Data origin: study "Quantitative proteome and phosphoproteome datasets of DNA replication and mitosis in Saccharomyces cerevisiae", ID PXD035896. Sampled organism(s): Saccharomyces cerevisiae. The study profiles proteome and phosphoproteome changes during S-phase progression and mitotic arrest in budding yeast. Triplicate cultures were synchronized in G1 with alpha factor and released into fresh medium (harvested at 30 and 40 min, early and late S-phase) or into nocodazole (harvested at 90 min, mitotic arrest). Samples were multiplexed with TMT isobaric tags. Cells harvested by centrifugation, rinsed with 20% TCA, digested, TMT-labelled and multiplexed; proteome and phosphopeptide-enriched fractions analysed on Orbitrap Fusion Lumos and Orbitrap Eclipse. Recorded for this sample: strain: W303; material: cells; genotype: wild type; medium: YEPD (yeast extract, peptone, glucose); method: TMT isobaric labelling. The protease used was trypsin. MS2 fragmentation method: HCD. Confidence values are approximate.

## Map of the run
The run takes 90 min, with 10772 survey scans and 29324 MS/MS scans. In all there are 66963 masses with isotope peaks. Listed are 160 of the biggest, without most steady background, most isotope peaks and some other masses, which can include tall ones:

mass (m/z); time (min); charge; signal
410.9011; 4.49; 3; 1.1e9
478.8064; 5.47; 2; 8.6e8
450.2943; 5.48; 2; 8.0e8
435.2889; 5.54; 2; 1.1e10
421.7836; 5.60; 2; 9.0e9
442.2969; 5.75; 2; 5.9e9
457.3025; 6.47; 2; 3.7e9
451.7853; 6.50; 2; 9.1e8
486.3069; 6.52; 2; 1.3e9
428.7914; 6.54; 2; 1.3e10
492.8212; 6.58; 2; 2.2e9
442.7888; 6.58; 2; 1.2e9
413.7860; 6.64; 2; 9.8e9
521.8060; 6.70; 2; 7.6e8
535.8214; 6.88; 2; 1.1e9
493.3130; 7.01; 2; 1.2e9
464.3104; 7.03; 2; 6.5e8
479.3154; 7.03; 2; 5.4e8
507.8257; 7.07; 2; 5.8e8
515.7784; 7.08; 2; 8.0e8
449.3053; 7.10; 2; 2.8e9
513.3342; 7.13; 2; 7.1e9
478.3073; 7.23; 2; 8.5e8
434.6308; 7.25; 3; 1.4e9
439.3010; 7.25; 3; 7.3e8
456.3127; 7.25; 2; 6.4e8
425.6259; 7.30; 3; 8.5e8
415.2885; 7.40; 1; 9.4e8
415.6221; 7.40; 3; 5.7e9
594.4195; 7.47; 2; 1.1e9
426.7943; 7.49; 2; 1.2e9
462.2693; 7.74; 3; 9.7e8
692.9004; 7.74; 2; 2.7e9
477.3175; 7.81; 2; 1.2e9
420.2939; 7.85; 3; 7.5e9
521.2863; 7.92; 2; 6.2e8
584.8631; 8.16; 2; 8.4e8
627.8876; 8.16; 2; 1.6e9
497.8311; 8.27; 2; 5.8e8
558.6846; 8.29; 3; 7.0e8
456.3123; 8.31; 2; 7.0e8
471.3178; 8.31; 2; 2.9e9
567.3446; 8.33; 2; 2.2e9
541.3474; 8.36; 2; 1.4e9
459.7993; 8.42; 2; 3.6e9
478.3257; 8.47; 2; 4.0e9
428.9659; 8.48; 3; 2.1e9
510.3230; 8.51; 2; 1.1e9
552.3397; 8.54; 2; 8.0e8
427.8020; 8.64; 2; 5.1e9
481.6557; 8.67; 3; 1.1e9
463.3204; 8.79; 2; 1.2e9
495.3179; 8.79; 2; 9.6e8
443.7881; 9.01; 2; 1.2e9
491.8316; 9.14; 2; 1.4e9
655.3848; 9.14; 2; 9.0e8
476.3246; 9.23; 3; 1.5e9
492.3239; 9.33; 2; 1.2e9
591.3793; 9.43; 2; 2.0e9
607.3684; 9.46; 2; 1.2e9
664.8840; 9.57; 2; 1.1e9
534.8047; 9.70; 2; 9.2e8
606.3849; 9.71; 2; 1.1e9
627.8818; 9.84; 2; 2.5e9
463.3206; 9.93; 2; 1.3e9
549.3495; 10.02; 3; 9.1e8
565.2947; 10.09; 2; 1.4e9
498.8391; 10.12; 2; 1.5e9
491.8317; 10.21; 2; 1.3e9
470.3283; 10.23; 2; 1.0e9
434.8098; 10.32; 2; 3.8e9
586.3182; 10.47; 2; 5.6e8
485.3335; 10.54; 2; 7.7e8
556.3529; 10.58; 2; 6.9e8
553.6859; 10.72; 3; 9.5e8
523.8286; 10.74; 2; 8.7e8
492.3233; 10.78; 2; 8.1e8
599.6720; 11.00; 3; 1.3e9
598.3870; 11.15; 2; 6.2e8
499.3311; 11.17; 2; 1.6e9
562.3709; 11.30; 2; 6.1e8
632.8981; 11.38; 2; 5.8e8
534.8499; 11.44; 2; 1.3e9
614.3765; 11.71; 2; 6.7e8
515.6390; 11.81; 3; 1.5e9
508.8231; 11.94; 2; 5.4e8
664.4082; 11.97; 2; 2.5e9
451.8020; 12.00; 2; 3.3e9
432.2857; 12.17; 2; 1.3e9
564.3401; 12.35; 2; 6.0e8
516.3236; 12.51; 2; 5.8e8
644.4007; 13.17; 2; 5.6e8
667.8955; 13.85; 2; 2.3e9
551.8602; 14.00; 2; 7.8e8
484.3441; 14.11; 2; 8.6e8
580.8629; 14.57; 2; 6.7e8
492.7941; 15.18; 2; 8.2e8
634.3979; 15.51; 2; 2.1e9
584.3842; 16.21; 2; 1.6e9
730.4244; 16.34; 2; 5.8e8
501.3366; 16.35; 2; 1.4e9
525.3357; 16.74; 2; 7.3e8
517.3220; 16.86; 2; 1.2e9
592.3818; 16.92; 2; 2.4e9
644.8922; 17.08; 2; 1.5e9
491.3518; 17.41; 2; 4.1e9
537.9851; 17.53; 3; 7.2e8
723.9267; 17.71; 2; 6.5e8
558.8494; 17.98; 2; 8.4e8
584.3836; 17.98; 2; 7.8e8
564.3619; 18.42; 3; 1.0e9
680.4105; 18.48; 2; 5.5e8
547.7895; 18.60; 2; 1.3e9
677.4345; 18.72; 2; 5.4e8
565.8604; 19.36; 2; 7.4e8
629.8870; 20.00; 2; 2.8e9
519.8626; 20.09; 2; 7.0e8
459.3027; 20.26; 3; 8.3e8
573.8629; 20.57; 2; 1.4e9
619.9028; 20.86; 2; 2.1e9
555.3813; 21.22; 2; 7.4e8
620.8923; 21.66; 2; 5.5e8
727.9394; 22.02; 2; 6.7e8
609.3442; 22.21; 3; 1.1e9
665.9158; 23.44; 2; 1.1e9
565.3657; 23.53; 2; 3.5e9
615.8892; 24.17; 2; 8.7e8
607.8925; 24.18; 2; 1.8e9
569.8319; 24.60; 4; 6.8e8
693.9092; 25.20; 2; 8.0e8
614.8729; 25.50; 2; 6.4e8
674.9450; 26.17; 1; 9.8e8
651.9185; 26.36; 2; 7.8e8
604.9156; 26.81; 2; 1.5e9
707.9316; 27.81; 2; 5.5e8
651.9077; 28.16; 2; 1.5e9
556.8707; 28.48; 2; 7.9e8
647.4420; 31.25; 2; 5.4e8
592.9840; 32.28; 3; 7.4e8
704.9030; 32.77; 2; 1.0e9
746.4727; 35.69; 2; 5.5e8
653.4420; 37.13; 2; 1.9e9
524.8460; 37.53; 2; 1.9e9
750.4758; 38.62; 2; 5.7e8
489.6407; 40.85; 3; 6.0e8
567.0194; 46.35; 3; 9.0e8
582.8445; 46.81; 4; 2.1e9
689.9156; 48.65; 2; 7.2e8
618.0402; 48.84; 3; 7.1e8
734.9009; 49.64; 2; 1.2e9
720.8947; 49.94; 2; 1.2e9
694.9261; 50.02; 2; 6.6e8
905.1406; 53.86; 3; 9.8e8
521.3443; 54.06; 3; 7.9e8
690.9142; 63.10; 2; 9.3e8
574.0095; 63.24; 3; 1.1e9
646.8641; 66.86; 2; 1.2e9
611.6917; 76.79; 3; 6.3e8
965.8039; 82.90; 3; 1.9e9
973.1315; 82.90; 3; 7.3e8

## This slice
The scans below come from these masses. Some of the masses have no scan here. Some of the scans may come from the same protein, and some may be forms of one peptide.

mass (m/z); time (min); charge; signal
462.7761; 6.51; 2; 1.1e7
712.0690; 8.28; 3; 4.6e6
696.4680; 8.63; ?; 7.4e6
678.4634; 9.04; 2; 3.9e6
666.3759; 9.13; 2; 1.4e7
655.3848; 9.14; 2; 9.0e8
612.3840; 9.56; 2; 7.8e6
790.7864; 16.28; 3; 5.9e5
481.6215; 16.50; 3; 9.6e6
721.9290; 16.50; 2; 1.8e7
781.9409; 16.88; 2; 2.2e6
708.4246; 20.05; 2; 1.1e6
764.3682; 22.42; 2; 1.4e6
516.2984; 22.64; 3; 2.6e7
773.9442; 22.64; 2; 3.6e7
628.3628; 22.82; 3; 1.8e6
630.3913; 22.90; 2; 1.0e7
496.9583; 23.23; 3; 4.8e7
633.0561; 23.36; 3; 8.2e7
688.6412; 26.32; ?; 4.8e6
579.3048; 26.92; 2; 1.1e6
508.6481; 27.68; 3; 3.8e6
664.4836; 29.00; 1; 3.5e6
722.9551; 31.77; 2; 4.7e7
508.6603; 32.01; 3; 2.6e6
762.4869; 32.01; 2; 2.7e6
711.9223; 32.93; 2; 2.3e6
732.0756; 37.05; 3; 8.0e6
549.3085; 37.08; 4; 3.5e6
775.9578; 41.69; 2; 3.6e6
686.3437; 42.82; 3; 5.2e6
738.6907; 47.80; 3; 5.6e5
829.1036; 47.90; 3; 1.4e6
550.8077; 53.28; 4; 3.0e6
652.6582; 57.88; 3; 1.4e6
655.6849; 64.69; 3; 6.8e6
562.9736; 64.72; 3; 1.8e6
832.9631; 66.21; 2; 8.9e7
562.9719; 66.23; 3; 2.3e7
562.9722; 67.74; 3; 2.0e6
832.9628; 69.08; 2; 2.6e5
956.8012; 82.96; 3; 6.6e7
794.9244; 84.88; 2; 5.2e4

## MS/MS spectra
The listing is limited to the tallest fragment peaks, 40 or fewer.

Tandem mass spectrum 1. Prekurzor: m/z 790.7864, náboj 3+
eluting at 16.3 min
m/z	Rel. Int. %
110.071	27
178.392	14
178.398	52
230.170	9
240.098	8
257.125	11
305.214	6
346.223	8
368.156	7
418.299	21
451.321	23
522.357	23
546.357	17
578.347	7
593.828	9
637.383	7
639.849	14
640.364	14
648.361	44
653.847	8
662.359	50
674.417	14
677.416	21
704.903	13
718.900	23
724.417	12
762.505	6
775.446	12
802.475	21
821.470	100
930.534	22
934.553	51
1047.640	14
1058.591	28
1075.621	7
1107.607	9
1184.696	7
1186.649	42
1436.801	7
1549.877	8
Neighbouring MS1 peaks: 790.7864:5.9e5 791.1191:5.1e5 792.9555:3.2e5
Interpretation: (tmtpro)-IQQQQQQHILPSDAK(tmtpro)
P(correct): 99%
Next best: none close
Source protein: Filament protein FIN1 (FIN1, Q03898)
Ions assigned: 451.321 is y1; 522.357 is y2; 637.383 is y3; 724.417 is y4; 821.470 is y5; 934.553 is y6; 1047.640 is y7; 1184.696 is y8; 418.299 is b1; 546.357 is b2; 674.417 is b3; 802.475 is b4; 930.534 is b5; 1058.591 is b6; 1186.649 is b7; 662.359 is b8++; 1436.801 is b9; 718.900 is b9++; 1549.877 is b10; 775.446 is b10++; 653.847 is b8-NH3++; 257.125 is int(QQ); 110.071 is imm(H); 305.214 is intact tag

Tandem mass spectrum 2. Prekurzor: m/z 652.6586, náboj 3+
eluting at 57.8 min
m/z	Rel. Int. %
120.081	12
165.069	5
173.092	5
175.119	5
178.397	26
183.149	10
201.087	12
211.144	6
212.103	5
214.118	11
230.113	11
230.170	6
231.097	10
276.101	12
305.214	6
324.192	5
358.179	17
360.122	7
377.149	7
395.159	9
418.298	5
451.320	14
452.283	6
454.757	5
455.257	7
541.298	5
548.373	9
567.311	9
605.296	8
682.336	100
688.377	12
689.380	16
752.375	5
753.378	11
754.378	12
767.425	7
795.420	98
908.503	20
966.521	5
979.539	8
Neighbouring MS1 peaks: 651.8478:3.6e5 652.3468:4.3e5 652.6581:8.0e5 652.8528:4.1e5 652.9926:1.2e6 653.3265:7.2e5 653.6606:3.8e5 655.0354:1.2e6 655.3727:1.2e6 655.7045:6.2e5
Interpretation: (tmtpro)-FDDLIAEENPIM(ox)QT
P(correct): 99%
Next best: none close
Source protein: Cytochrome b-c1 complex subunit 7, mitochondrial (QCR7, P00128)
Ions assigned: 395.159 is y3; 605.296 is y5; 452.283 is b1; 567.311 is b2; 682.336 is b3; 795.420 is b4; 908.503 is b5; 979.539 is b6; 230.113 is y2-H2O; 231.097 is y2-NH3; 377.149 is y3-H2O; 541.298 is y5-CH4SO; 767.425 is a4; 173.092 is int(AE-CO); 183.149 is int(PI-CO); 201.087 is int(AE); 211.144 is int(PI); 212.103 is int(NP); 276.101 is int(M(ox)Q); 358.179 is int(PIM(ox)); 120.081 is imm(F); 305.214 is intact tag

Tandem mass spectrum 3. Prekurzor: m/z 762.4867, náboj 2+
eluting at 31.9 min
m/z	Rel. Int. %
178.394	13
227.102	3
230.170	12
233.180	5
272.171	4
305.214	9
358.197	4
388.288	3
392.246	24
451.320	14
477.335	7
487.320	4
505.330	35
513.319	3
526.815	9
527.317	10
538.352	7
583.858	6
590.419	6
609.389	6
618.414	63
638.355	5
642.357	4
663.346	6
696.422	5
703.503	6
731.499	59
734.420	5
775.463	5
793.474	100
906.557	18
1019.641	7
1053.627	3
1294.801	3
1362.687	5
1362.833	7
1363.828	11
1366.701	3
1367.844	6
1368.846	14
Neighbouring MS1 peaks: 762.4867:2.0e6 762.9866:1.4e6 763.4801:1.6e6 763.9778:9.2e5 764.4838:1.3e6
Interpretation: (tmtpro)-SIIIPSASK(tmtpro)
P(correct): 99%
Next best: none close
Source protein: Homeobox protein YOX1 (YOX1, P34161)
Ions assigned: 451.320 is y1; 538.352 is y2; 609.389 is y3; 696.422 is y4; 793.474 is y5; 906.557 is y6; 1019.641 is y7; 392.246 is b1; 505.330 is b2; 618.414 is b3; 731.499 is b4; 775.463 is y5-H2O; 487.320 is b2-H2O; 477.335 is a2; 590.419 is a3; 703.503 is a4; 305.214 is intact tag

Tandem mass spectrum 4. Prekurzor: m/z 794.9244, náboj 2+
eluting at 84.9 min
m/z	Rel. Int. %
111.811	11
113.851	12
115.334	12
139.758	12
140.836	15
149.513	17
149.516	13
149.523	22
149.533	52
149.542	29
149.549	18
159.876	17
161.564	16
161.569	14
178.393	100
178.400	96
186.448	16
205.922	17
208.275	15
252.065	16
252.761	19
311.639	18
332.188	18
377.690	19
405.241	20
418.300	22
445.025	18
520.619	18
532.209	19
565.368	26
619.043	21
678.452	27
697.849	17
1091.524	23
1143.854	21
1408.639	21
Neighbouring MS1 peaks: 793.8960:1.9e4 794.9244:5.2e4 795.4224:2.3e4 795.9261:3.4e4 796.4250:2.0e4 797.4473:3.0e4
Interpretation: no reliable match

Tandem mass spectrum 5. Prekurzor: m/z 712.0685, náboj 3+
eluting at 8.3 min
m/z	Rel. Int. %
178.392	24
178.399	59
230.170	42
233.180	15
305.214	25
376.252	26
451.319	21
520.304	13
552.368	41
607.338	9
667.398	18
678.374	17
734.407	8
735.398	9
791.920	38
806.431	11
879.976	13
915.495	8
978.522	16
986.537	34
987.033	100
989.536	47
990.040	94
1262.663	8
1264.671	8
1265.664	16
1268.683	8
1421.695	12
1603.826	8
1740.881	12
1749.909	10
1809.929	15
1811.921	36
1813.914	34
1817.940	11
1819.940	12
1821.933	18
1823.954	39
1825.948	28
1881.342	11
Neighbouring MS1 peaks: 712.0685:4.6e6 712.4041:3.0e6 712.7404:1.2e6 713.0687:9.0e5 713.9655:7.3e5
Interpretation: (tmtpro)-AGSSAGANK(tmtpro)DDTK(tmtpro)
P(correct): 99%
Next best: none close
Source protein: Nascent polypeptide-associated complex subunit beta-1 (EGD1, Q02642)
Ions assigned: 451.319 is y1; 552.368 is y2; 667.398 is y3; 879.976 is y12++; 376.252 is b1; 520.304 is b3; 607.338 is b4; 678.374 is b5; 735.398 is b6; 806.431 is b7; 734.407 is b10++; 791.920 is b11++; 305.214 is intact tag

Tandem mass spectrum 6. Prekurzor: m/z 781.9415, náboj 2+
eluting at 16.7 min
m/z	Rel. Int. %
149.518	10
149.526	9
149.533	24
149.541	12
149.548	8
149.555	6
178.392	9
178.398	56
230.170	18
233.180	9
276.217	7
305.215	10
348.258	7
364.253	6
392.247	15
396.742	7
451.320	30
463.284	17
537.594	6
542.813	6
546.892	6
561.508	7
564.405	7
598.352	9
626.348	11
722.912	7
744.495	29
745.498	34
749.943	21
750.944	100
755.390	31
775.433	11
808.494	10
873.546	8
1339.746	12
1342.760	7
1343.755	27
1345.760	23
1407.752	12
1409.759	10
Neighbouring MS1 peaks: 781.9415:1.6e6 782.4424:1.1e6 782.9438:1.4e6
Interpretation: (tmtpro)-SAYEPM(ox)IK(tmtpro)
P(correct): 99%
Next best: none close
Source protein: Alpha-ketoglutarate dehydrogenase subunit 4, mitochondrial (YMR31, P19955)
Ions assigned: 451.320 is y1; 564.405 is y2; 808.494 is y4; 392.247 is b1; 463.284 is b2; 626.348 is b3; 755.390 is b4; 744.495 is y4-CH4SO; 364.253 is a1; 598.352 is a3; 749.943 is parent-CH4SO++; 305.215 is intact tag

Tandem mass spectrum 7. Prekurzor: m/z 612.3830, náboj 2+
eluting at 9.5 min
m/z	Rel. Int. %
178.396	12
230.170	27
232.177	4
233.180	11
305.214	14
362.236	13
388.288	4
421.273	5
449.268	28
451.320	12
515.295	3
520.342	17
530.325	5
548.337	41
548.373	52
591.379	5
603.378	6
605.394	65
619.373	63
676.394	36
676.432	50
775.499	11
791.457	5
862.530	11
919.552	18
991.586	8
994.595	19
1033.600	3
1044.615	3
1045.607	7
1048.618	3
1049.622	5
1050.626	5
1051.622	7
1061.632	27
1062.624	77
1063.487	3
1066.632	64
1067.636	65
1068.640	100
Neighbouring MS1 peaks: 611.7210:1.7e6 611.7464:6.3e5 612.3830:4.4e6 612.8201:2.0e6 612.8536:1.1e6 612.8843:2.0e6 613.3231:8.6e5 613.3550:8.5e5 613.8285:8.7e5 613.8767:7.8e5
Interpretation: (tmtpro)-GSVAGPK(tmtpro)
P(correct): 99%
Next best: none close
Source protein: Large ribosomal subunit protein uL3m (MRPL9, P31334)
Ions assigned: 451.320 is y1; 548.373 is y2; 605.394 is y3; 676.432 is y4; 775.499 is y5; 862.530 is y6; 362.236 is b1; 449.268 is b2; 548.337 is b3; 619.373 is b4; 676.394 is b5; 530.325 is b3-H2O; 421.273 is a2; 520.342 is a3; 591.379 is a4; 603.378 is parent-H2O++; 305.214 is intact tag

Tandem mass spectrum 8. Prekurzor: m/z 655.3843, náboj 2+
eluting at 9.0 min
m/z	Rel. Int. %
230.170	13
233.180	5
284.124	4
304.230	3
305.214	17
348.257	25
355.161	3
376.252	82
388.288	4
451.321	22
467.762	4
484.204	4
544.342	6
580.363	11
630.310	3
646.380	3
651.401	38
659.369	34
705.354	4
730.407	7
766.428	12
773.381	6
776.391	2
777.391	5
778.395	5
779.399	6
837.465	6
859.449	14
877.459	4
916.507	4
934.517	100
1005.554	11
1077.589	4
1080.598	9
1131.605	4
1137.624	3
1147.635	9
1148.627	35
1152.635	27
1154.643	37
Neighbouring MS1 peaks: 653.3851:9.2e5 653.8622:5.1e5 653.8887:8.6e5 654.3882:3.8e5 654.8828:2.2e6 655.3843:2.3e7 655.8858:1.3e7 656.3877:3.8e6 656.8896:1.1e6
Interpretation: (tmtpro)-APADAEK(tmtpro)
P(correct): 99%
Next best: none close
Source protein: Nascent polypeptide-associated complex subunit beta-1 (EGD1, Q02642)
Ions assigned: 451.321 is y1; 580.363 is y2; 651.401 is y3; 766.428 is y4; 837.465 is y5; 934.517 is y6; 467.762 is y6++; 376.252 is b1; 544.342 is b3; 659.369 is b4; 730.407 is b5; 859.449 is b6; 916.507 is y6-H2O; 348.257 is a1; 646.380 is parent-H2O++; 284.124 is int(PAD); 355.161 is int(PADA); 484.204 is int(PADAE); 305.214 is intact tag

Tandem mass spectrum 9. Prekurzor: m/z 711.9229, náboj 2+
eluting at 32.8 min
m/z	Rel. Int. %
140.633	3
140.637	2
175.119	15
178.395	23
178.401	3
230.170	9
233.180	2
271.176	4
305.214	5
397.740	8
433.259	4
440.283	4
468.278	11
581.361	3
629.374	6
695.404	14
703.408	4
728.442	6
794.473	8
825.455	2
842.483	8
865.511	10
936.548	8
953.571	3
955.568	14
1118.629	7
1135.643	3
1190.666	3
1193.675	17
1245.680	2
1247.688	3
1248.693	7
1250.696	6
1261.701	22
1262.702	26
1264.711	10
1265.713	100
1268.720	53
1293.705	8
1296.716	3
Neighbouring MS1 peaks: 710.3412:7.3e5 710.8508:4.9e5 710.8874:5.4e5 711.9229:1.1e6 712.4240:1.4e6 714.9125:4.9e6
Interpretation: (tmtpro)-YLNVAAQAIR
P(correct): 99%
Next best: none close
Source protein: ATP synthase subunit epsilon, mitochondrial (ATP15, P21306)
Ions assigned: 175.119 is y1; 629.374 is y6; 728.442 is y7; 842.483 is y8; 955.568 is y9; 468.278 is b1; 581.361 is b2; 695.404 is b3; 794.473 is b4; 865.511 is b5; 936.548 is b6; 1135.643 is b8; 271.176 is y2-NH3; 825.455 is y8-NH3; 440.283 is a1; 703.408 is parent-NH3++; 305.214 is intact tag

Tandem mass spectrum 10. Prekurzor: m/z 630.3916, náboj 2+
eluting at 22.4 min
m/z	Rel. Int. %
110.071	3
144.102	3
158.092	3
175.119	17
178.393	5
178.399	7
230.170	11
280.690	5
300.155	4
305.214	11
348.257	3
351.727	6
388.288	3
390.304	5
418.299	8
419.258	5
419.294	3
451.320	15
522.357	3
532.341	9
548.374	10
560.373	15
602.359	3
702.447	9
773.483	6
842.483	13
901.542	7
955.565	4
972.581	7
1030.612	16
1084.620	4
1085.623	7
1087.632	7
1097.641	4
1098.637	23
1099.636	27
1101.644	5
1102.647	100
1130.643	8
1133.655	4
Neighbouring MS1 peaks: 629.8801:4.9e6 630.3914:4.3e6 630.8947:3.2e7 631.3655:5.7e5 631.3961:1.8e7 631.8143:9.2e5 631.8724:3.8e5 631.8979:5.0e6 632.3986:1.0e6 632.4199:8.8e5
Against scan 9, the neutral mass is about 163.06 Da lighter. Recurring here: scan 9's y1 and y8. Shifted by that mass: that scan's b2 to 418.299 (b1 here), b3 to 532.341 (b2 here), b5 to 702.447 (b4 here), b6 to 773.483 (b5 here), b8 to 972.581 (b7 here).
Interpretation: (tmtpro)-LNVAAQAIR
P(correct): 99%
Next best: none close
Source protein: ATP synthase subunit epsilon, mitochondrial (ATP15, P21306)
Ions assigned: 175.119 is y1; 842.483 is y8; 418.299 is b1; 532.341 is b2; 702.447 is b4; 773.483 is b5; 901.542 is b6; 972.581 is b7; 158.092 is y1-NH3; 390.304 is a1; 305.214 is intact tag

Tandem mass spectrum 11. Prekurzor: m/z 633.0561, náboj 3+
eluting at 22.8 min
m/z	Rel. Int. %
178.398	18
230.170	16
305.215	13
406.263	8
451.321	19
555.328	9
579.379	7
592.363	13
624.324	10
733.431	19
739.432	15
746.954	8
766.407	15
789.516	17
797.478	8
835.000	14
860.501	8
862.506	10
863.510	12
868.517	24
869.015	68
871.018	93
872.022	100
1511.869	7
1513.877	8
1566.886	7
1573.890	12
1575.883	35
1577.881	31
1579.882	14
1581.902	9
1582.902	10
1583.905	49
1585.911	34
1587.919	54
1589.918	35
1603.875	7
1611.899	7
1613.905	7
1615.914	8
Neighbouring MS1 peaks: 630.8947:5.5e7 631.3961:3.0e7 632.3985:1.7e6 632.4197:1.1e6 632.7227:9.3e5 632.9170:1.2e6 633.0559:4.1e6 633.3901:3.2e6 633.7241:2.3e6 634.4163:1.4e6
Interpretation: (tmtpro)-TSVFVNRPLQK(tmtpro)
P(correct): 90%
Next best: none close
Source protein: Alpha-ketoglutarate dehydrogenase subunit 4, mitochondrial (YMR31, P19955)
Ions assigned: 451.321 is y1; 579.379 is y2; 789.516 is y4; 406.263 is b1; 592.363 is b3; 739.432 is b4; 305.215 is intact tag

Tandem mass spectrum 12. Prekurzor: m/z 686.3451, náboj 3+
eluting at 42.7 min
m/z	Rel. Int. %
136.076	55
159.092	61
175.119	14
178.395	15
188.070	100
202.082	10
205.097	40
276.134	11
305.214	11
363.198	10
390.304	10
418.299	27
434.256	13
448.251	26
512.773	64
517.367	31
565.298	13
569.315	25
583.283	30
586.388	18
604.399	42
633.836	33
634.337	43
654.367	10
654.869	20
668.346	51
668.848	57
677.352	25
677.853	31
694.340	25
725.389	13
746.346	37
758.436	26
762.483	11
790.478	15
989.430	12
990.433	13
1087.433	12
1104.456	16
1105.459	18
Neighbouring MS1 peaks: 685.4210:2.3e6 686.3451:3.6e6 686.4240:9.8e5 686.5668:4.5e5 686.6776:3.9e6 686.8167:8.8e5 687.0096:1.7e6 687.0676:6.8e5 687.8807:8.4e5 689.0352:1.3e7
Interpretation: (tmtpro)-PINEHELESINSGGAW
P(correct): 99%
Next best: none close
Source protein: Alpha-ketoglutarate dehydrogenase subunit 4, mitochondrial (YMR31, P19955)
Ions assigned: 205.097 is y1; 276.134 is y2; 758.436 is b4; 448.251 is b5++; 512.773 is b6++; 569.315 is b7++; 633.836 is b8++; 677.352 is b9++; 668.346 is b9-H2O++; 202.082 is int(SGG); 159.092 is imm(W); 305.214 is intact tag; 634.337 is b8++ isotope; 668.848 is b9-H2O++ isotope; 677.853 is b9++ isotope

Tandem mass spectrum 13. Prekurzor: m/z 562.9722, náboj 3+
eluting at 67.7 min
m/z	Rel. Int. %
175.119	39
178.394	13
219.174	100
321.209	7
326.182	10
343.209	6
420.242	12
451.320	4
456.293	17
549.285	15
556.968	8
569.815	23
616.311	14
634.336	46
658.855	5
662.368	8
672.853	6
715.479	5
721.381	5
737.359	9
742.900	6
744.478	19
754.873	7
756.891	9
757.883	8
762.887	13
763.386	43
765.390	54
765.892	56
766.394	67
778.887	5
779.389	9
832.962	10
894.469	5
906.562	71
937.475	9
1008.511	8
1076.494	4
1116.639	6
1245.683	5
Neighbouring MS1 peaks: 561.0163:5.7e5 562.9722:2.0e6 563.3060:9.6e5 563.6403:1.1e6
Interpretation: (tmtpro)-DELASIFELPAR + a sodium ion in place of a proton (+21.982 Da) (site open)
P(correct): 90%
Next best: none close
Source protein: Alpha-ketoglutarate dehydrogenase subunit 4, mitochondrial (YMR31, P19955)
Ions assigned: 175.119 is y1; 343.209 is y3; 456.293 is y4; 569.815 is y10++; 634.336 is y11++; 420.242 is b1; 549.285 is b2; 662.368 is b3; 326.182 is y3-NH3; 737.359 is y6-NH3; 937.475 is y8-NH3; 1008.511 is y9-NH3; 556.968 is parent-H2O+++

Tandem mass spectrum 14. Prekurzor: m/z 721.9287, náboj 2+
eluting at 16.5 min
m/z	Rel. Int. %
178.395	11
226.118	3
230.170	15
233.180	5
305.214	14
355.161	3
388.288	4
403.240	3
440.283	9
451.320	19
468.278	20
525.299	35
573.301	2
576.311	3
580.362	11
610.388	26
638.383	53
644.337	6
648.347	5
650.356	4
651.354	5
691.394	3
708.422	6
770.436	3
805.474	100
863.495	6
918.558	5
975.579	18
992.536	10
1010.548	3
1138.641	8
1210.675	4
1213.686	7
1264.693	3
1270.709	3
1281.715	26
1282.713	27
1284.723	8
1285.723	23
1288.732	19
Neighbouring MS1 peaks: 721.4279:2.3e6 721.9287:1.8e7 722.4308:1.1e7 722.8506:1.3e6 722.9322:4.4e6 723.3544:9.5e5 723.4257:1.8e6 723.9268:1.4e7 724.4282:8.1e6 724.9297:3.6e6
Interpretation: (tmtpro)-YGLPQEK(tmtpro)
P(correct): 99%
Next best: none close
Source protein: Nascent polypeptide-associated complex subunit beta-1 (EGD1, Q02642)
Ions assigned: 451.320 is y1; 580.362 is y2; 708.422 is y3; 805.474 is y4; 403.240 is y4++; 918.558 is y5; 975.579 is y6; 468.278 is b1; 525.299 is b2; 638.383 is b3; 863.495 is b5; 992.536 is b6; 691.394 is y3-NH3; 440.283 is a1; 610.388 is a3; 226.118 is int(PQ); 355.161 is int(PQE); 305.214 is intact tag

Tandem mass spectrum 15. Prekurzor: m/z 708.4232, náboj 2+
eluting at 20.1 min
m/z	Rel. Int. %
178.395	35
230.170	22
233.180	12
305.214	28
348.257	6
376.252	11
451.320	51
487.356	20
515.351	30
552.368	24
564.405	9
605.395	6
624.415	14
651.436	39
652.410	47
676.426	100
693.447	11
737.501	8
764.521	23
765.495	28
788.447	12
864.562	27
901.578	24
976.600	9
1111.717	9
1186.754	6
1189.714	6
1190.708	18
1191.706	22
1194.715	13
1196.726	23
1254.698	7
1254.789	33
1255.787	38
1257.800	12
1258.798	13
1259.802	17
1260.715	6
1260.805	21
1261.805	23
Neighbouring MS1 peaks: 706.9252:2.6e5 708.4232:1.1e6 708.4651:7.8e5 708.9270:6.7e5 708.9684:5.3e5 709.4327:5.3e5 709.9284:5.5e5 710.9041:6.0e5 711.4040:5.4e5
Interpretation: (tmtpro)-ASM(ox)IELK(tmtpro)
P(correct): 55%
Next best: something unlisted (confidence 45%)
Source protein: Suppressor of lethality of KEX2 GAS1 double null mutant protein 1 (SKG1, P36169), if the peptide is right
Ions assigned: 451.320 is y1; 564.405 is y2; 693.447 is y3; 376.252 is b1; 676.426 is y3-NH3; 976.600 is y6-CH4SO; 788.447 is b5-CH4SO; 348.257 is a1; 305.214 is intact tag

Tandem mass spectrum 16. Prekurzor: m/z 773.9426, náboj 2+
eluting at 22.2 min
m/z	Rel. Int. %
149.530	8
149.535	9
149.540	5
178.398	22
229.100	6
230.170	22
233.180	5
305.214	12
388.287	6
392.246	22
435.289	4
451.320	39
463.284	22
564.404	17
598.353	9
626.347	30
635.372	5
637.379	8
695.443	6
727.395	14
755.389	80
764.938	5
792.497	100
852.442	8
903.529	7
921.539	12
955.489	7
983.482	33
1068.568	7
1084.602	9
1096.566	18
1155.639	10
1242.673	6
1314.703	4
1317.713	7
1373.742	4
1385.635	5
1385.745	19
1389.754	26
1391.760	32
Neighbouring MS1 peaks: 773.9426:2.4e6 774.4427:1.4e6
Against scan 6, this peptide measures about 16.00 Da lighter. Recurring here: that scan's b1, b2, b3, b4, y1 and y2. Moved by the same mass: scan 6's y4 to 792.497.
Interpretation: (tmtpro)-SAYEPMIK(tmtpro)
P(correct): 99%
Next best: none close
Source protein: Alpha-ketoglutarate dehydrogenase subunit 4, mitochondrial (YMR31, P19955)
Ions assigned: 451.320 is y1; 564.404 is y2; 695.443 is y3; 792.497 is y4; 921.539 is y5; 1084.602 is y6; 1155.639 is y7; 392.246 is b1; 463.284 is b2; 626.347 is b3; 755.389 is b4; 852.442 is b5; 983.482 is b6; 1096.566 is b7; 903.529 is y5-H2O; 435.289 is a2; 598.353 is a3; 727.395 is a4; 955.489 is a6; 1068.568 is a7; 764.938 is parent-H2O++; 229.100 is int(PM); 305.214 is intact tag

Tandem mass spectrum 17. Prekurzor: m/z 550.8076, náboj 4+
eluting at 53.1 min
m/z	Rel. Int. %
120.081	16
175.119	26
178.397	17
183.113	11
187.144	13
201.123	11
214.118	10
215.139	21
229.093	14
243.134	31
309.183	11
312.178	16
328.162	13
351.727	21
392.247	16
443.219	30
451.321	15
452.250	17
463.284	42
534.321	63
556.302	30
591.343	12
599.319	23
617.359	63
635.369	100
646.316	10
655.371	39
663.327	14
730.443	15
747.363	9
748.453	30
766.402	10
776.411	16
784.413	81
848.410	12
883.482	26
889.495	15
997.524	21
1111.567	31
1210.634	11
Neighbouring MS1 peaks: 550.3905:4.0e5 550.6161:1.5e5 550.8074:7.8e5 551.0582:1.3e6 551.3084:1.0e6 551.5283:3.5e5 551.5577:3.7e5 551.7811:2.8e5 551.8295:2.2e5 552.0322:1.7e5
Interpretation: (tmtpro)-SAATILEVNNVEVIMHR
P(correct): 99%
Next best: none close
Source protein: Large ribosomal subunit protein uL3m (MRPL9, P31334)
Ions assigned: 175.119 is y1; 312.178 is y2; 443.219 is y3; 556.302 is y4; 655.371 is y5; 784.413 is y6; 883.482 is y7; 997.524 is y8; 1111.567 is y9; 1210.634 is y10; 392.247 is b1; 463.284 is b2; 534.321 is b3; 635.369 is b4; 748.453 is b5; 766.402 is y6-H2O; 617.359 is b4-H2O; 730.443 is b5-H2O; 187.144 is int(TI-CO); 214.118 is int(VN); 215.139 is int(TI); 229.093 is int(NN); 243.134 is int(LE); 328.162 is int(VNN)

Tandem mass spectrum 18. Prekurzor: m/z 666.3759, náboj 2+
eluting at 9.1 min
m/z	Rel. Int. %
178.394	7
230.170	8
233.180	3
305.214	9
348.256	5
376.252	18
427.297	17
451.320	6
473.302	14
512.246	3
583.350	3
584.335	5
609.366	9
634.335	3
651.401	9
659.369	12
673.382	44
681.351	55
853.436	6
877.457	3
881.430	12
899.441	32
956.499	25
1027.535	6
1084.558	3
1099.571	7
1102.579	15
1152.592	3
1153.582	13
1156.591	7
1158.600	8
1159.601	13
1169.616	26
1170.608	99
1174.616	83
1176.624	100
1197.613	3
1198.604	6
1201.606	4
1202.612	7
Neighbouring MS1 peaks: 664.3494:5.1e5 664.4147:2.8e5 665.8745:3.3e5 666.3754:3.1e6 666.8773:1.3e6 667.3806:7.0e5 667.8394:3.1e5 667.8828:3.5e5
Against scan 8, this peptide measures about 21.98 Da heavier. The peaks in common include that scan's b1, b4 and y1. Moved by the same mass: that scan's b6 to 881.430, y3 to 673.382, y6 to 956.499.
Interpretation: (tmtpro)-APADAEK(tmtpro) plus a sodium ion in place of a proton (+21.982 Da), site not determined
P(correct): 90%
Next best: none close
Source protein: Nascent polypeptide-associated complex subunit beta-1 (EGD1, Q02642)
Ions assigned: 451.320 is y1; 673.382 is y3; 956.499 is y6; 376.252 is b1; 473.302 is b2; 659.369 is b4; 881.430 is b6; 584.335 is y2-H2O; 348.256 is a1; 853.436 is a6; 305.214 is intact tag

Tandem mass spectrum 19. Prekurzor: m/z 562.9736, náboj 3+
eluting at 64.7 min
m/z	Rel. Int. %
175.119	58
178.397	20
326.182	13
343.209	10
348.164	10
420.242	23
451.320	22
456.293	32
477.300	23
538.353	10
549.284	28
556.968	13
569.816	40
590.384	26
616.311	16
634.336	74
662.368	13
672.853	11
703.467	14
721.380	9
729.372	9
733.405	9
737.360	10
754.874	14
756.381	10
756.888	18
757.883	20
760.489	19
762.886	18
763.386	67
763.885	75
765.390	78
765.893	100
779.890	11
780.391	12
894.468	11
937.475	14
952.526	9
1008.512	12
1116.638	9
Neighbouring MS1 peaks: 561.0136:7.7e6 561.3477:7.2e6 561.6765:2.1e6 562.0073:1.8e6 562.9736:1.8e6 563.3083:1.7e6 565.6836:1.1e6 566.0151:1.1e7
Same precursor as scan 13, but 3 min earlier. Recurring here: scan 13's b1, b2, b3, y1, y3, y4, y10++ and y11++.
Interpretation: (tmtpro)-DELASIFELPAR plus a sodium ion in place of a proton (+21.982 Da), site not determined
P(correct): 90%
Next best: none close
Source protein: Alpha-ketoglutarate dehydrogenase subunit 4, mitochondrial (YMR31, P19955)
Ions assigned: 175.119 is y1; 343.209 is y3; 456.293 is y4; 569.816 is y10++; 634.336 is y11++; 420.242 is b1; 549.284 is b2; 662.368 is b3; 733.405 is b4; 326.182 is y3-NH3; 737.360 is y6-NH3; 937.475 is y8-NH3; 1008.512 is y9-NH3; 556.968 is parent-H2O+++

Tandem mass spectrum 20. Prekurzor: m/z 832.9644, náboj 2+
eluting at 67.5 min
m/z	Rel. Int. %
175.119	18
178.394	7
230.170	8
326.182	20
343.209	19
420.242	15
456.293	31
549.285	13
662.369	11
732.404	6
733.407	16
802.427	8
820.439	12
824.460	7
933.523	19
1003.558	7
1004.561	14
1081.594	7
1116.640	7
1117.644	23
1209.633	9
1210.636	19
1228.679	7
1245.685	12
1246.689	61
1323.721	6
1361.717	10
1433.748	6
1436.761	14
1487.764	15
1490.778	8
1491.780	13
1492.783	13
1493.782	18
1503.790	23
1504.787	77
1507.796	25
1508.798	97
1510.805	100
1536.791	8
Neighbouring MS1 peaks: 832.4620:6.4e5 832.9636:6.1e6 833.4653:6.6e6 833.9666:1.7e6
Relative to scan 13, the neutral mass is about 21.98 Da lighter. Shared peaks include that scan's b1, b2, b3, y1, y3 and y4.
Interpretation: (tmtpro)-DELASIFELPAR
P(correct): 99%
Next best: none close
Source protein: Alpha-ketoglutarate dehydrogenase subunit 4, mitochondrial (YMR31, P19955)
Ions assigned: 175.119 is y1; 343.209 is y3; 456.293 is y4; 732.404 is y6; 1003.558 is y9; 1116.640 is y10; 1245.685 is y11; 420.242 is b1; 549.285 is b2; 662.369 is b3; 733.407 is b4; 820.439 is b5; 933.523 is b6; 1209.633 is b8; 326.182 is y3-NH3; 802.427 is b5-H2O

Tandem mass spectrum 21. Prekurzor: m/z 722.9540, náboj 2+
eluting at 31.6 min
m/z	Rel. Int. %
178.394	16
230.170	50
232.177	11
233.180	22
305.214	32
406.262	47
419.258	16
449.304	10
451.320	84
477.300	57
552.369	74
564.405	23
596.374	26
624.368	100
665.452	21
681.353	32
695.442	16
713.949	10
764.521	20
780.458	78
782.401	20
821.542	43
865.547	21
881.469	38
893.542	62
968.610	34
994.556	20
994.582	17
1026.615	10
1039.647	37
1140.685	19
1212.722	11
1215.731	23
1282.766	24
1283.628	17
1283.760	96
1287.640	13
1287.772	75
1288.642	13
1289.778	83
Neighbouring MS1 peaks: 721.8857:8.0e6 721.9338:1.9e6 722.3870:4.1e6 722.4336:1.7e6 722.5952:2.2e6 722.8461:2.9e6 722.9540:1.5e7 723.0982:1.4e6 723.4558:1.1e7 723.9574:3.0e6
Interpretation: (tmtpro)-TAFVGITK(tmtpro)
P(correct): 98%
Next best: none close
Source protein: Glycine cleavage system H protein, mitochondrial (GCV3, P39726)
Ions assigned: 451.320 is y1; 552.369 is y2; 665.452 is y3; 821.542 is y5; 968.610 is y6; 1039.647 is y7; 406.262 is b1; 477.300 is b2; 624.368 is b3; 780.458 is b5; 893.542 is b6; 994.582 is b7; 449.304 is a2; 596.374 is a3; 865.547 is a6; 713.949 is parent-H2O++; 305.214 is intact tag

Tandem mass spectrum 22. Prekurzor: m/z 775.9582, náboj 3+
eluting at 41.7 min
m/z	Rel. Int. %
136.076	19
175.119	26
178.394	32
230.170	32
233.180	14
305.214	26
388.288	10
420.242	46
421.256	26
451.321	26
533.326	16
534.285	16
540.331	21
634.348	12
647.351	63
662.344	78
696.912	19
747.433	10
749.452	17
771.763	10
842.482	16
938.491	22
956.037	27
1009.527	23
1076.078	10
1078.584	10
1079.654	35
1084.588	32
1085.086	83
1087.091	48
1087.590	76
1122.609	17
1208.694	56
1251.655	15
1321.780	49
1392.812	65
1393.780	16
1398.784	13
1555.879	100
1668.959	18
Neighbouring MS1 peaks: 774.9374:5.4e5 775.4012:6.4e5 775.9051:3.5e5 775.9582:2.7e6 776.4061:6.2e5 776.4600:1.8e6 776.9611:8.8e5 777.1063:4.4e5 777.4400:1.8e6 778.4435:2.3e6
Interpretation: unassigned

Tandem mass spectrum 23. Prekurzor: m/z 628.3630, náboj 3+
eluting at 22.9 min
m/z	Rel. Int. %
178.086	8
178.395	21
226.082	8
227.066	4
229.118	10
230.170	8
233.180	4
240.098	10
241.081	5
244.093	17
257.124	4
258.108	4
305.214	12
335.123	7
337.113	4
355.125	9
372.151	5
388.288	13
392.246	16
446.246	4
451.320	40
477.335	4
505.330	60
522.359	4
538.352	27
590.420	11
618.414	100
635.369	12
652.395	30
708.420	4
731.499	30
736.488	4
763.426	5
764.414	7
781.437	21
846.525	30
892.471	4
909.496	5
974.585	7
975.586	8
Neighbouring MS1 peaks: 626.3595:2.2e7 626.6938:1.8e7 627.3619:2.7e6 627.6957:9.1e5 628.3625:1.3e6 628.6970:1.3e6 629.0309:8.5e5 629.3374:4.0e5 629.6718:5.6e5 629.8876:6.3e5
Interpretation: (tmtpro)-SLIIDQQENSK(tmtpro)
P(correct): 99%
Next best: none close
Source protein: DNA-directed RNA polymerase III subunit RPC7 (RPC31, P17890)
Ions assigned: 451.320 is y1; 538.352 is y2; 652.395 is y3; 781.437 is y4; 909.496 is y5; 392.246 is b1; 505.330 is b2; 618.414 is b3; 731.499 is b4; 846.525 is b5; 974.585 is b6; 635.369 is y3-NH3; 763.426 is y4-H2O; 764.414 is y4-NH3; 892.471 is y5-NH3; 446.246 is y5-H2O++; 477.335 is a2; 590.420 is a3; 229.118 is int(ID); 240.098 is int(QE-H2O); 244.093 is int(DQ); 257.124 is int(QQ); 258.108 is int(QE); 372.151 is int(DQQ); 305.214 is intact tag; 975.586 is b6 isotope

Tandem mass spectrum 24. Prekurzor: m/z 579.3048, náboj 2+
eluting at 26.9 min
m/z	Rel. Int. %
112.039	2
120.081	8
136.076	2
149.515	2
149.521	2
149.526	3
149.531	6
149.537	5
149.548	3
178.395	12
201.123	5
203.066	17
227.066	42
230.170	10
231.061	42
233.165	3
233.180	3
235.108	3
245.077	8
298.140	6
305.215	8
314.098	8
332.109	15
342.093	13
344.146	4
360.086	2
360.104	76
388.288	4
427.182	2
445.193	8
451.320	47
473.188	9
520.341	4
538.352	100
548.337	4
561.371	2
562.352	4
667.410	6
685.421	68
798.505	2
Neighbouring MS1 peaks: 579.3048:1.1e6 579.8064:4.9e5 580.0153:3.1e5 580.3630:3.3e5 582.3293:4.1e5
Interpretation: (ac)-SDDLFSK(tmtpro)
P(correct): 99%
Next best: none close
Source protein: H/ACA ribonucleoprotein complex non-core subunit NAF1 (NAF1, P53919)
Ions assigned: 451.320 is y1; 538.352 is y2; 685.421 is y3; 798.505 is y4; 245.077 is b2; 360.104 is b3; 473.188 is b4; 520.341 is y2-H2O; 667.410 is y3-H2O; 227.066 is b2-H2O; 342.093 is b3-H2O; 332.109 is a3; 445.193 is a4; 203.066 is int(DD-CO); 231.061 is int(DD); 235.108 is int(FS); 344.146 is int(DDL); 120.081 is imm(F); 305.215 is intact tag

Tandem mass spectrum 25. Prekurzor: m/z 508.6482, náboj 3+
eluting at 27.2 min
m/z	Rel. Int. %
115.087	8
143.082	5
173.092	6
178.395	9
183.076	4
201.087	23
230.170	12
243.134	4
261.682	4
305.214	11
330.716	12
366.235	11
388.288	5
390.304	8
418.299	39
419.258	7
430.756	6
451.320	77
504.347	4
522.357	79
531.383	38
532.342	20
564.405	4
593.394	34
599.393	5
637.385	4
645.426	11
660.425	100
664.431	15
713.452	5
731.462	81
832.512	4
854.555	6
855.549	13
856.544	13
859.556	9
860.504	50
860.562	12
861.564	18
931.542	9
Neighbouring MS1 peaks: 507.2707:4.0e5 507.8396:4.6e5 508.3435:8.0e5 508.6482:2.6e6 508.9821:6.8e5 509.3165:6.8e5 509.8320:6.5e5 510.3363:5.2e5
Interpretation: (tmtpro)-ILEAEAAAK(tmtpro)
P(correct): 99%
Next best: none close
Source protein: Cytochrome b-c1 complex subunit 7, mitochondrial (QCR7, P00128)
Ions assigned: 451.320 is y1; 522.357 is y2; 261.682 is y2++; 593.394 is y3; 664.431 is y4; 418.299 is b1; 531.383 is b2; 660.425 is b3; 731.462 is b4; 860.504 is b5; 931.542 is b6; 504.347 is y2-H2O; 713.452 is b4-H2O; 390.304 is a1; 832.512 is a5; 115.087 is int(AA-CO); 143.082 is int(AA); 173.092 is int(EA-CO); 183.076 is int(EA-H2O); 201.087 is int(EA); 243.134 is int(LE); 305.214 is intact tag

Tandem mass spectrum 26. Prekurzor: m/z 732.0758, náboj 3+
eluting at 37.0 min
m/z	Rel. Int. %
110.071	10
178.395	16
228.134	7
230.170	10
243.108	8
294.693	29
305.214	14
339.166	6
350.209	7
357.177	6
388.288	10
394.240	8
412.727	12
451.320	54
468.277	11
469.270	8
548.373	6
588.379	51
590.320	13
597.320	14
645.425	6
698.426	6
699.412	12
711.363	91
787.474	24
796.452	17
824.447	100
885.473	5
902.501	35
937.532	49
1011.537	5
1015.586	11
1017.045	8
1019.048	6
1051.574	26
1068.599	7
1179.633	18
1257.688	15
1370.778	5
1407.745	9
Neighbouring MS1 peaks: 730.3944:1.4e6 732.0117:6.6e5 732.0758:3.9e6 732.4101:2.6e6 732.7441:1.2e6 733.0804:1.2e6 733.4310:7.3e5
Interpretation: (tmtpro)-YENIINQIDAQHK(tmtpro)
P(correct): 99%
Next best: none close
Source protein: Protein SSO2 (SSO2, P39926)
Ions assigned: 451.320 is y1; 588.379 is y2; 294.693 is y2++; 787.474 is y4; 394.240 is y4++; 902.501 is y5; 1015.586 is y6; 1257.688 is y8; 1370.778 is y9; 468.277 is b1; 597.320 is b2; 711.363 is b3; 824.447 is b4; 937.532 is b5; 1051.574 is b6; 1179.633 is b7; 1407.745 is b9; 698.426 is y3-H2O; 699.412 is y3-NH3; 350.209 is y3-NH3++; 885.473 is y5-NH3; 796.452 is a4; 228.134 is int(NI); 243.108 is int(NQ); 339.166 is int(ENI-H2O); 357.177 is int(ENI); 110.071 is imm(H); 305.214 is intact tag

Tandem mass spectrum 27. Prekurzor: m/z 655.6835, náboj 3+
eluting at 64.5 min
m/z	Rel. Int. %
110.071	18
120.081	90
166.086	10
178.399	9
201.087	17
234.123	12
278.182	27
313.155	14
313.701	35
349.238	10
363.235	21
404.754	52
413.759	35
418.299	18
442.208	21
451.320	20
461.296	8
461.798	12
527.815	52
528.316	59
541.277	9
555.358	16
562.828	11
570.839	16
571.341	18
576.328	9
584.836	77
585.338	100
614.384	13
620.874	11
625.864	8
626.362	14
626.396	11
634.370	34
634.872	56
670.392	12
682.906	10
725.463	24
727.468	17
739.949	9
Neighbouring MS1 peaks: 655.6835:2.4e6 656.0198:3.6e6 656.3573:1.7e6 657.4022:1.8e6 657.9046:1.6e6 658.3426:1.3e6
Interpretation: (tmtpro)-LHAVTIDNVAEANFF
P(correct): 99%
Next best: none close
Source protein: Nascent polypeptide-associated complex subunit beta-1 (EGD1, Q02642)
Ions assigned: 166.086 is y1; 313.155 is y2; 418.299 is b1; 555.358 is b2; 278.182 is b2++; 626.396 is b3; 313.701 is b3++; 725.463 is b4; 363.235 is b4++; 413.759 is b5++; 527.815 is b7++; 584.836 is b8++; 634.370 is b9++; 404.754 is b5-H2O++; 461.296 is b6-H2O++; 576.328 is b8-NH3++; 201.087 is int(AE); 110.071 is imm(H); 120.081 is imm(F); 528.316 is b7++ isotope; 585.338 is b8++ isotope

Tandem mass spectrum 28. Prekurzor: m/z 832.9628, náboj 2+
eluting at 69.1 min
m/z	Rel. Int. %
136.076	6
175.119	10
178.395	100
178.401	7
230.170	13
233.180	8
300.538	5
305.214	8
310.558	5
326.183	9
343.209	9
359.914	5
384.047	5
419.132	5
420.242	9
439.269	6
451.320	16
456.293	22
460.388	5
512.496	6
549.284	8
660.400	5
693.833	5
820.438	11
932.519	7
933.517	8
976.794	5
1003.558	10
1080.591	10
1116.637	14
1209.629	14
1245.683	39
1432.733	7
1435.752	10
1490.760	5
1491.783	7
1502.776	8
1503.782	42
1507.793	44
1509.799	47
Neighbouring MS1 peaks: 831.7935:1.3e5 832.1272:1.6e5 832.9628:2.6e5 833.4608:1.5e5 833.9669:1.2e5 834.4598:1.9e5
The same precursor as scan 20, but 2 min later. Shared peaks include that scan's b6, b8, y1, y3, y4, y9, y10 and y11.
Interpretation: (tmtpro)-DELASIFELPAR
P(correct): 99%
Next best: none close
Source protein: Alpha-ketoglutarate dehydrogenase subunit 4, mitochondrial (YMR31, P19955)
Ions assigned: 175.119 is y1; 343.209 is y3; 456.293 is y4; 932.519 is y8; 1003.558 is y9; 1116.637 is y10; 1245.683 is y11; 420.242 is b1; 549.284 is b2; 820.438 is b5; 933.517 is b6; 1080.591 is b7; 1209.629 is b8; 326.183 is y3-NH3; 439.269 is y4-NH3; 305.214 is intact tag

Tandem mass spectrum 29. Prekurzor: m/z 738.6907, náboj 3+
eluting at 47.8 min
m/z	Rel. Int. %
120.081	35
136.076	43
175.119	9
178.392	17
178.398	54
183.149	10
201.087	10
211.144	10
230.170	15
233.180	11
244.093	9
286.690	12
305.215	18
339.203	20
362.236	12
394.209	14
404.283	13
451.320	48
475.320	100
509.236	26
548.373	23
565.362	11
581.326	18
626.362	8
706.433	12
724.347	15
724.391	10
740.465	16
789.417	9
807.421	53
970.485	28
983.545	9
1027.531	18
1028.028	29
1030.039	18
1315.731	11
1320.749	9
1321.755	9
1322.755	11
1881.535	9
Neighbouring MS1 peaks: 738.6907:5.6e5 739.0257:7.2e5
Interpretation: no confident match

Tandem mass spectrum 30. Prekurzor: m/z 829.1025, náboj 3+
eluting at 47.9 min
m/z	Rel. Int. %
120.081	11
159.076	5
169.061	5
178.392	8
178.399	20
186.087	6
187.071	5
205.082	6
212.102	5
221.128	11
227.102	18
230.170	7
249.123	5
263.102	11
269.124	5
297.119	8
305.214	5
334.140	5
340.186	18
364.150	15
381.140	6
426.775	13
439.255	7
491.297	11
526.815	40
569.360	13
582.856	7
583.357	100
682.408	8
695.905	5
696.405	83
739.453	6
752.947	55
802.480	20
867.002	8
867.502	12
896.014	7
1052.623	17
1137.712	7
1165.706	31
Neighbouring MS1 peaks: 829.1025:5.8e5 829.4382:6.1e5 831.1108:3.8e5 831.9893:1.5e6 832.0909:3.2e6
Interpretation: (tmtpro)-K(tmtpro)DEAIPELVEGQTFDAD
P(correct): 99%
Next best: none close
Source protein: Nascent polypeptide-associated complex subunit beta-1 (EGD1, Q02642)
Ions assigned: 205.082 is y2; 426.775 is b2++; 491.297 is b3++; 1052.623 is b4; 526.815 is b4++; 1165.706 is b5; 583.357 is b5++; 696.405 is b7++; 752.947 is b8++; 802.480 is b9++; 867.002 is b10++; 187.071 is y2-H2O; 1137.712 is a5; 186.087 is int(GQ); 221.128 is int(TF-CO); 227.102 is int(PE); 249.123 is int(TF); 263.102 is int(FD); 334.140 is int(FDA); 340.186 is int(IPE); 364.150 is int(TFD); 439.255 is int(PELV); 120.081 is imm(F); 305.214 is intact tag; 867.502 is b10++ isotope

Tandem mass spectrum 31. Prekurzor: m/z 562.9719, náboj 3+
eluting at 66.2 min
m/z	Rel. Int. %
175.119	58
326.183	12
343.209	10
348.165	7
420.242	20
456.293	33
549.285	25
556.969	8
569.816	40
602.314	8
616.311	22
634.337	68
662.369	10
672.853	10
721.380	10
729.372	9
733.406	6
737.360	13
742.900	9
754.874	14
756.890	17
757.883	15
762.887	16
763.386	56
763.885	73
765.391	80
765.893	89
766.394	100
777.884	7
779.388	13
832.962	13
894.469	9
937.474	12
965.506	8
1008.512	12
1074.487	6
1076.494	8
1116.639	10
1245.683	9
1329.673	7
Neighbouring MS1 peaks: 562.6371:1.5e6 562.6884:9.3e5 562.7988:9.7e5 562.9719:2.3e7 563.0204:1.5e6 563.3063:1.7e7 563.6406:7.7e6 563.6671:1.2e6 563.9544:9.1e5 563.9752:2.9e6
Interpretation: no confident match

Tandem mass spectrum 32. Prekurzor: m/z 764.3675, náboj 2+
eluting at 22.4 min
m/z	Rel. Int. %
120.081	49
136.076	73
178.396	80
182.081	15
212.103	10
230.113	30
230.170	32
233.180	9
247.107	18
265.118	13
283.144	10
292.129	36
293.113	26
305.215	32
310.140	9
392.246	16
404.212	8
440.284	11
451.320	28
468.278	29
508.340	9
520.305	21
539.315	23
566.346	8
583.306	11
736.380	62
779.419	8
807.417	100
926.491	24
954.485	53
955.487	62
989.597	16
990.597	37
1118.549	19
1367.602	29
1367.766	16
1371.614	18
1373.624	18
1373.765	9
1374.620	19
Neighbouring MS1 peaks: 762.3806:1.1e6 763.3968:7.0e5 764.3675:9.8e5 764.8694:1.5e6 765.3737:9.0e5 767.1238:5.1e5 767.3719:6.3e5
Interpretation: (tmtpro)-SQTDAFYTQY
P(correct): 99%
Next best: none close
Source protein: ATP synthase subunit epsilon, mitochondrial (ATP15, P21306)
Ions assigned: 182.081 is y1; 310.140 is y2; 392.246 is b1; 520.305 is b2; 736.380 is b4; 807.417 is b5; 954.485 is b6; 292.129 is y2-H2O; 293.113 is y2-NH3; 779.419 is a5; 926.491 is a6; 120.081 is imm(F); 136.076 is imm(Y); 305.215 is intact tag; 955.487 is b6 isotope

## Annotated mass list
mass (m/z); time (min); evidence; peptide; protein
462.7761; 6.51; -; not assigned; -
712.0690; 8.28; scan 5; (tmtpro)-AGSSAGANK(tmtpro)DDTK(tmtpro); EGD1
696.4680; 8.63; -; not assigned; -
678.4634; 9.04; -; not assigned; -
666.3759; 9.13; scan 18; (tmtpro)-APADAEK(tmtpro) + a sodium ion in place of a proton (+21.982 Da) (site open); EGD1
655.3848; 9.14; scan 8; (tmtpro)-APADAEK(tmtpro); EGD1
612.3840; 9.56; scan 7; (tmtpro)-GSVAGPK(tmtpro); MRPL9
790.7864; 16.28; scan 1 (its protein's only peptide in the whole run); (tmtpro)-IQQQQQQHILPSDAK(tmtpro); FIN1 (rests on one peptide)
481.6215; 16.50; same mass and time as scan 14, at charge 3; (tmtpro)-YGLPQEK(tmtpro); EGD1
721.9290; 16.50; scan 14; (tmtpro)-YGLPQEK(tmtpro); EGD1
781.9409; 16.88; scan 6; (tmtpro)-SAYEPM(ox)IK(tmtpro); YMR31
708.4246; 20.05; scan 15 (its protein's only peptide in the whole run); (tmtpro)-ASM(ox)IELK(tmtpro) (uncertain); SKG1, if the peptide is right (rests on one peptide)
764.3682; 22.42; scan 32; (tmtpro)-SQTDAFYTQY; ATP15
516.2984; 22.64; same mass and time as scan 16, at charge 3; (tmtpro)-SAYEPMIK(tmtpro); YMR31
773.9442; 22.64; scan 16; (tmtpro)-SAYEPMIK(tmtpro); YMR31
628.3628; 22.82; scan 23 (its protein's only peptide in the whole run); (tmtpro)-SLIIDQQENSK(tmtpro); RPC31 (rests on one peptide)
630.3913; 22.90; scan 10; (tmtpro)-LNVAAQAIR; ATP15
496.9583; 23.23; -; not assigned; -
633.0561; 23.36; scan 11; (tmtpro)-TSVFVNRPLQK(tmtpro); YMR31
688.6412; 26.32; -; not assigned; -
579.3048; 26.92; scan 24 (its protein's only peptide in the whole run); (ac)-SDDLFSK(tmtpro); NAF1 (rests on one peptide)
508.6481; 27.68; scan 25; (tmtpro)-ILEAEAAAK(tmtpro); QCR7
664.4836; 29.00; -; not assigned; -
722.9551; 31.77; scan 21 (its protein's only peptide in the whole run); (tmtpro)-TAFVGITK(tmtpro); GCV3 (rests on one peptide)
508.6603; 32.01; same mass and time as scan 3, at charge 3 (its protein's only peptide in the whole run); (tmtpro)-SIIIPSASK(tmtpro); YOX1 (rests on one peptide)
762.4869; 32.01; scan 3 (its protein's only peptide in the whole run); (tmtpro)-SIIIPSASK(tmtpro); YOX1 (rests on one peptide)
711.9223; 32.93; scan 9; (tmtpro)-YLNVAAQAIR; ATP15
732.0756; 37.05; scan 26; (tmtpro)-YENIINQIDAQHK(tmtpro); SSO2
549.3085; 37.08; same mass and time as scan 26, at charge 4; (tmtpro)-YENIINQIDAQHK(tmtpro); SSO2
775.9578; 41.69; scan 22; not assigned; -
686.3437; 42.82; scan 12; (tmtpro)-PINEHELESINSGGAW; YMR31
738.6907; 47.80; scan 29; not assigned; -
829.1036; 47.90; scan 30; (tmtpro)-K(tmtpro)DEAIPELVEGQTFDAD; EGD1
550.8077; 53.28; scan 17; (tmtpro)-SAATILEVNNVEVIMHR; MRPL9
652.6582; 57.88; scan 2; (tmtpro)-FDDLIAEENPIM(ox)QT; QCR7
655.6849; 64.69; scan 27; (tmtpro)-LHAVTIDNVAEANFF; EGD1
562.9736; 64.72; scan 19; (tmtpro)-DELASIFELPAR with a sodium ion in place of a proton (+21.982 Da) (unlocalised); YMR31
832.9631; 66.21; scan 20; (tmtpro)-DELASIFELPAR; YMR31
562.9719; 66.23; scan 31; not assigned; -
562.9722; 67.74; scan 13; (tmtpro)-DELASIFELPAR with a sodium ion in place of a proton (+21.982 Da) (unlocalised); YMR31
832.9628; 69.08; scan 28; (tmtpro)-DELASIFELPAR; YMR31
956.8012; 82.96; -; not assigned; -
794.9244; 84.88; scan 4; not assigned; -

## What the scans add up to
- Scans 2 and 25: 2 peptides of Cytochrome b-c1 complex subunit 7, mitochondrial (QCR7, P00128). These scans cover residues 45-58 and 107-115 of its 127 residues.
- Scans 5, 8, 14, 18, 27 and 30: 5 peptides of Nascent polypeptide-associated complex subunit beta-1 (EGD1, Q02642). These scans cover residues 31-43, 51-65, 91-97 and 132-155 of its 157 residues.
- Scans 6, 11, 12, 13, 16, 19, 20 and 28: 4 peptides of Alpha-ketoglutarate dehydrogenase subunit 4, mitochondrial (YMR31, P19955). These scans cover residues 11-18, 81-103 and 108-123 of its 123 residues.
- Scans 7 and 17: 2 peptides of Large ribosomal subunit protein uL3m (MRPL9, P31334). These scans cover residues 80-96 and 250-256 of its 269 residues.
- Scans 9, 10 and 32: 3 peptides of ATP synthase subunit epsilon, mitochondrial (ATP15, P21306). These scans cover residues 14-23 and 39-48 of its 62 residues.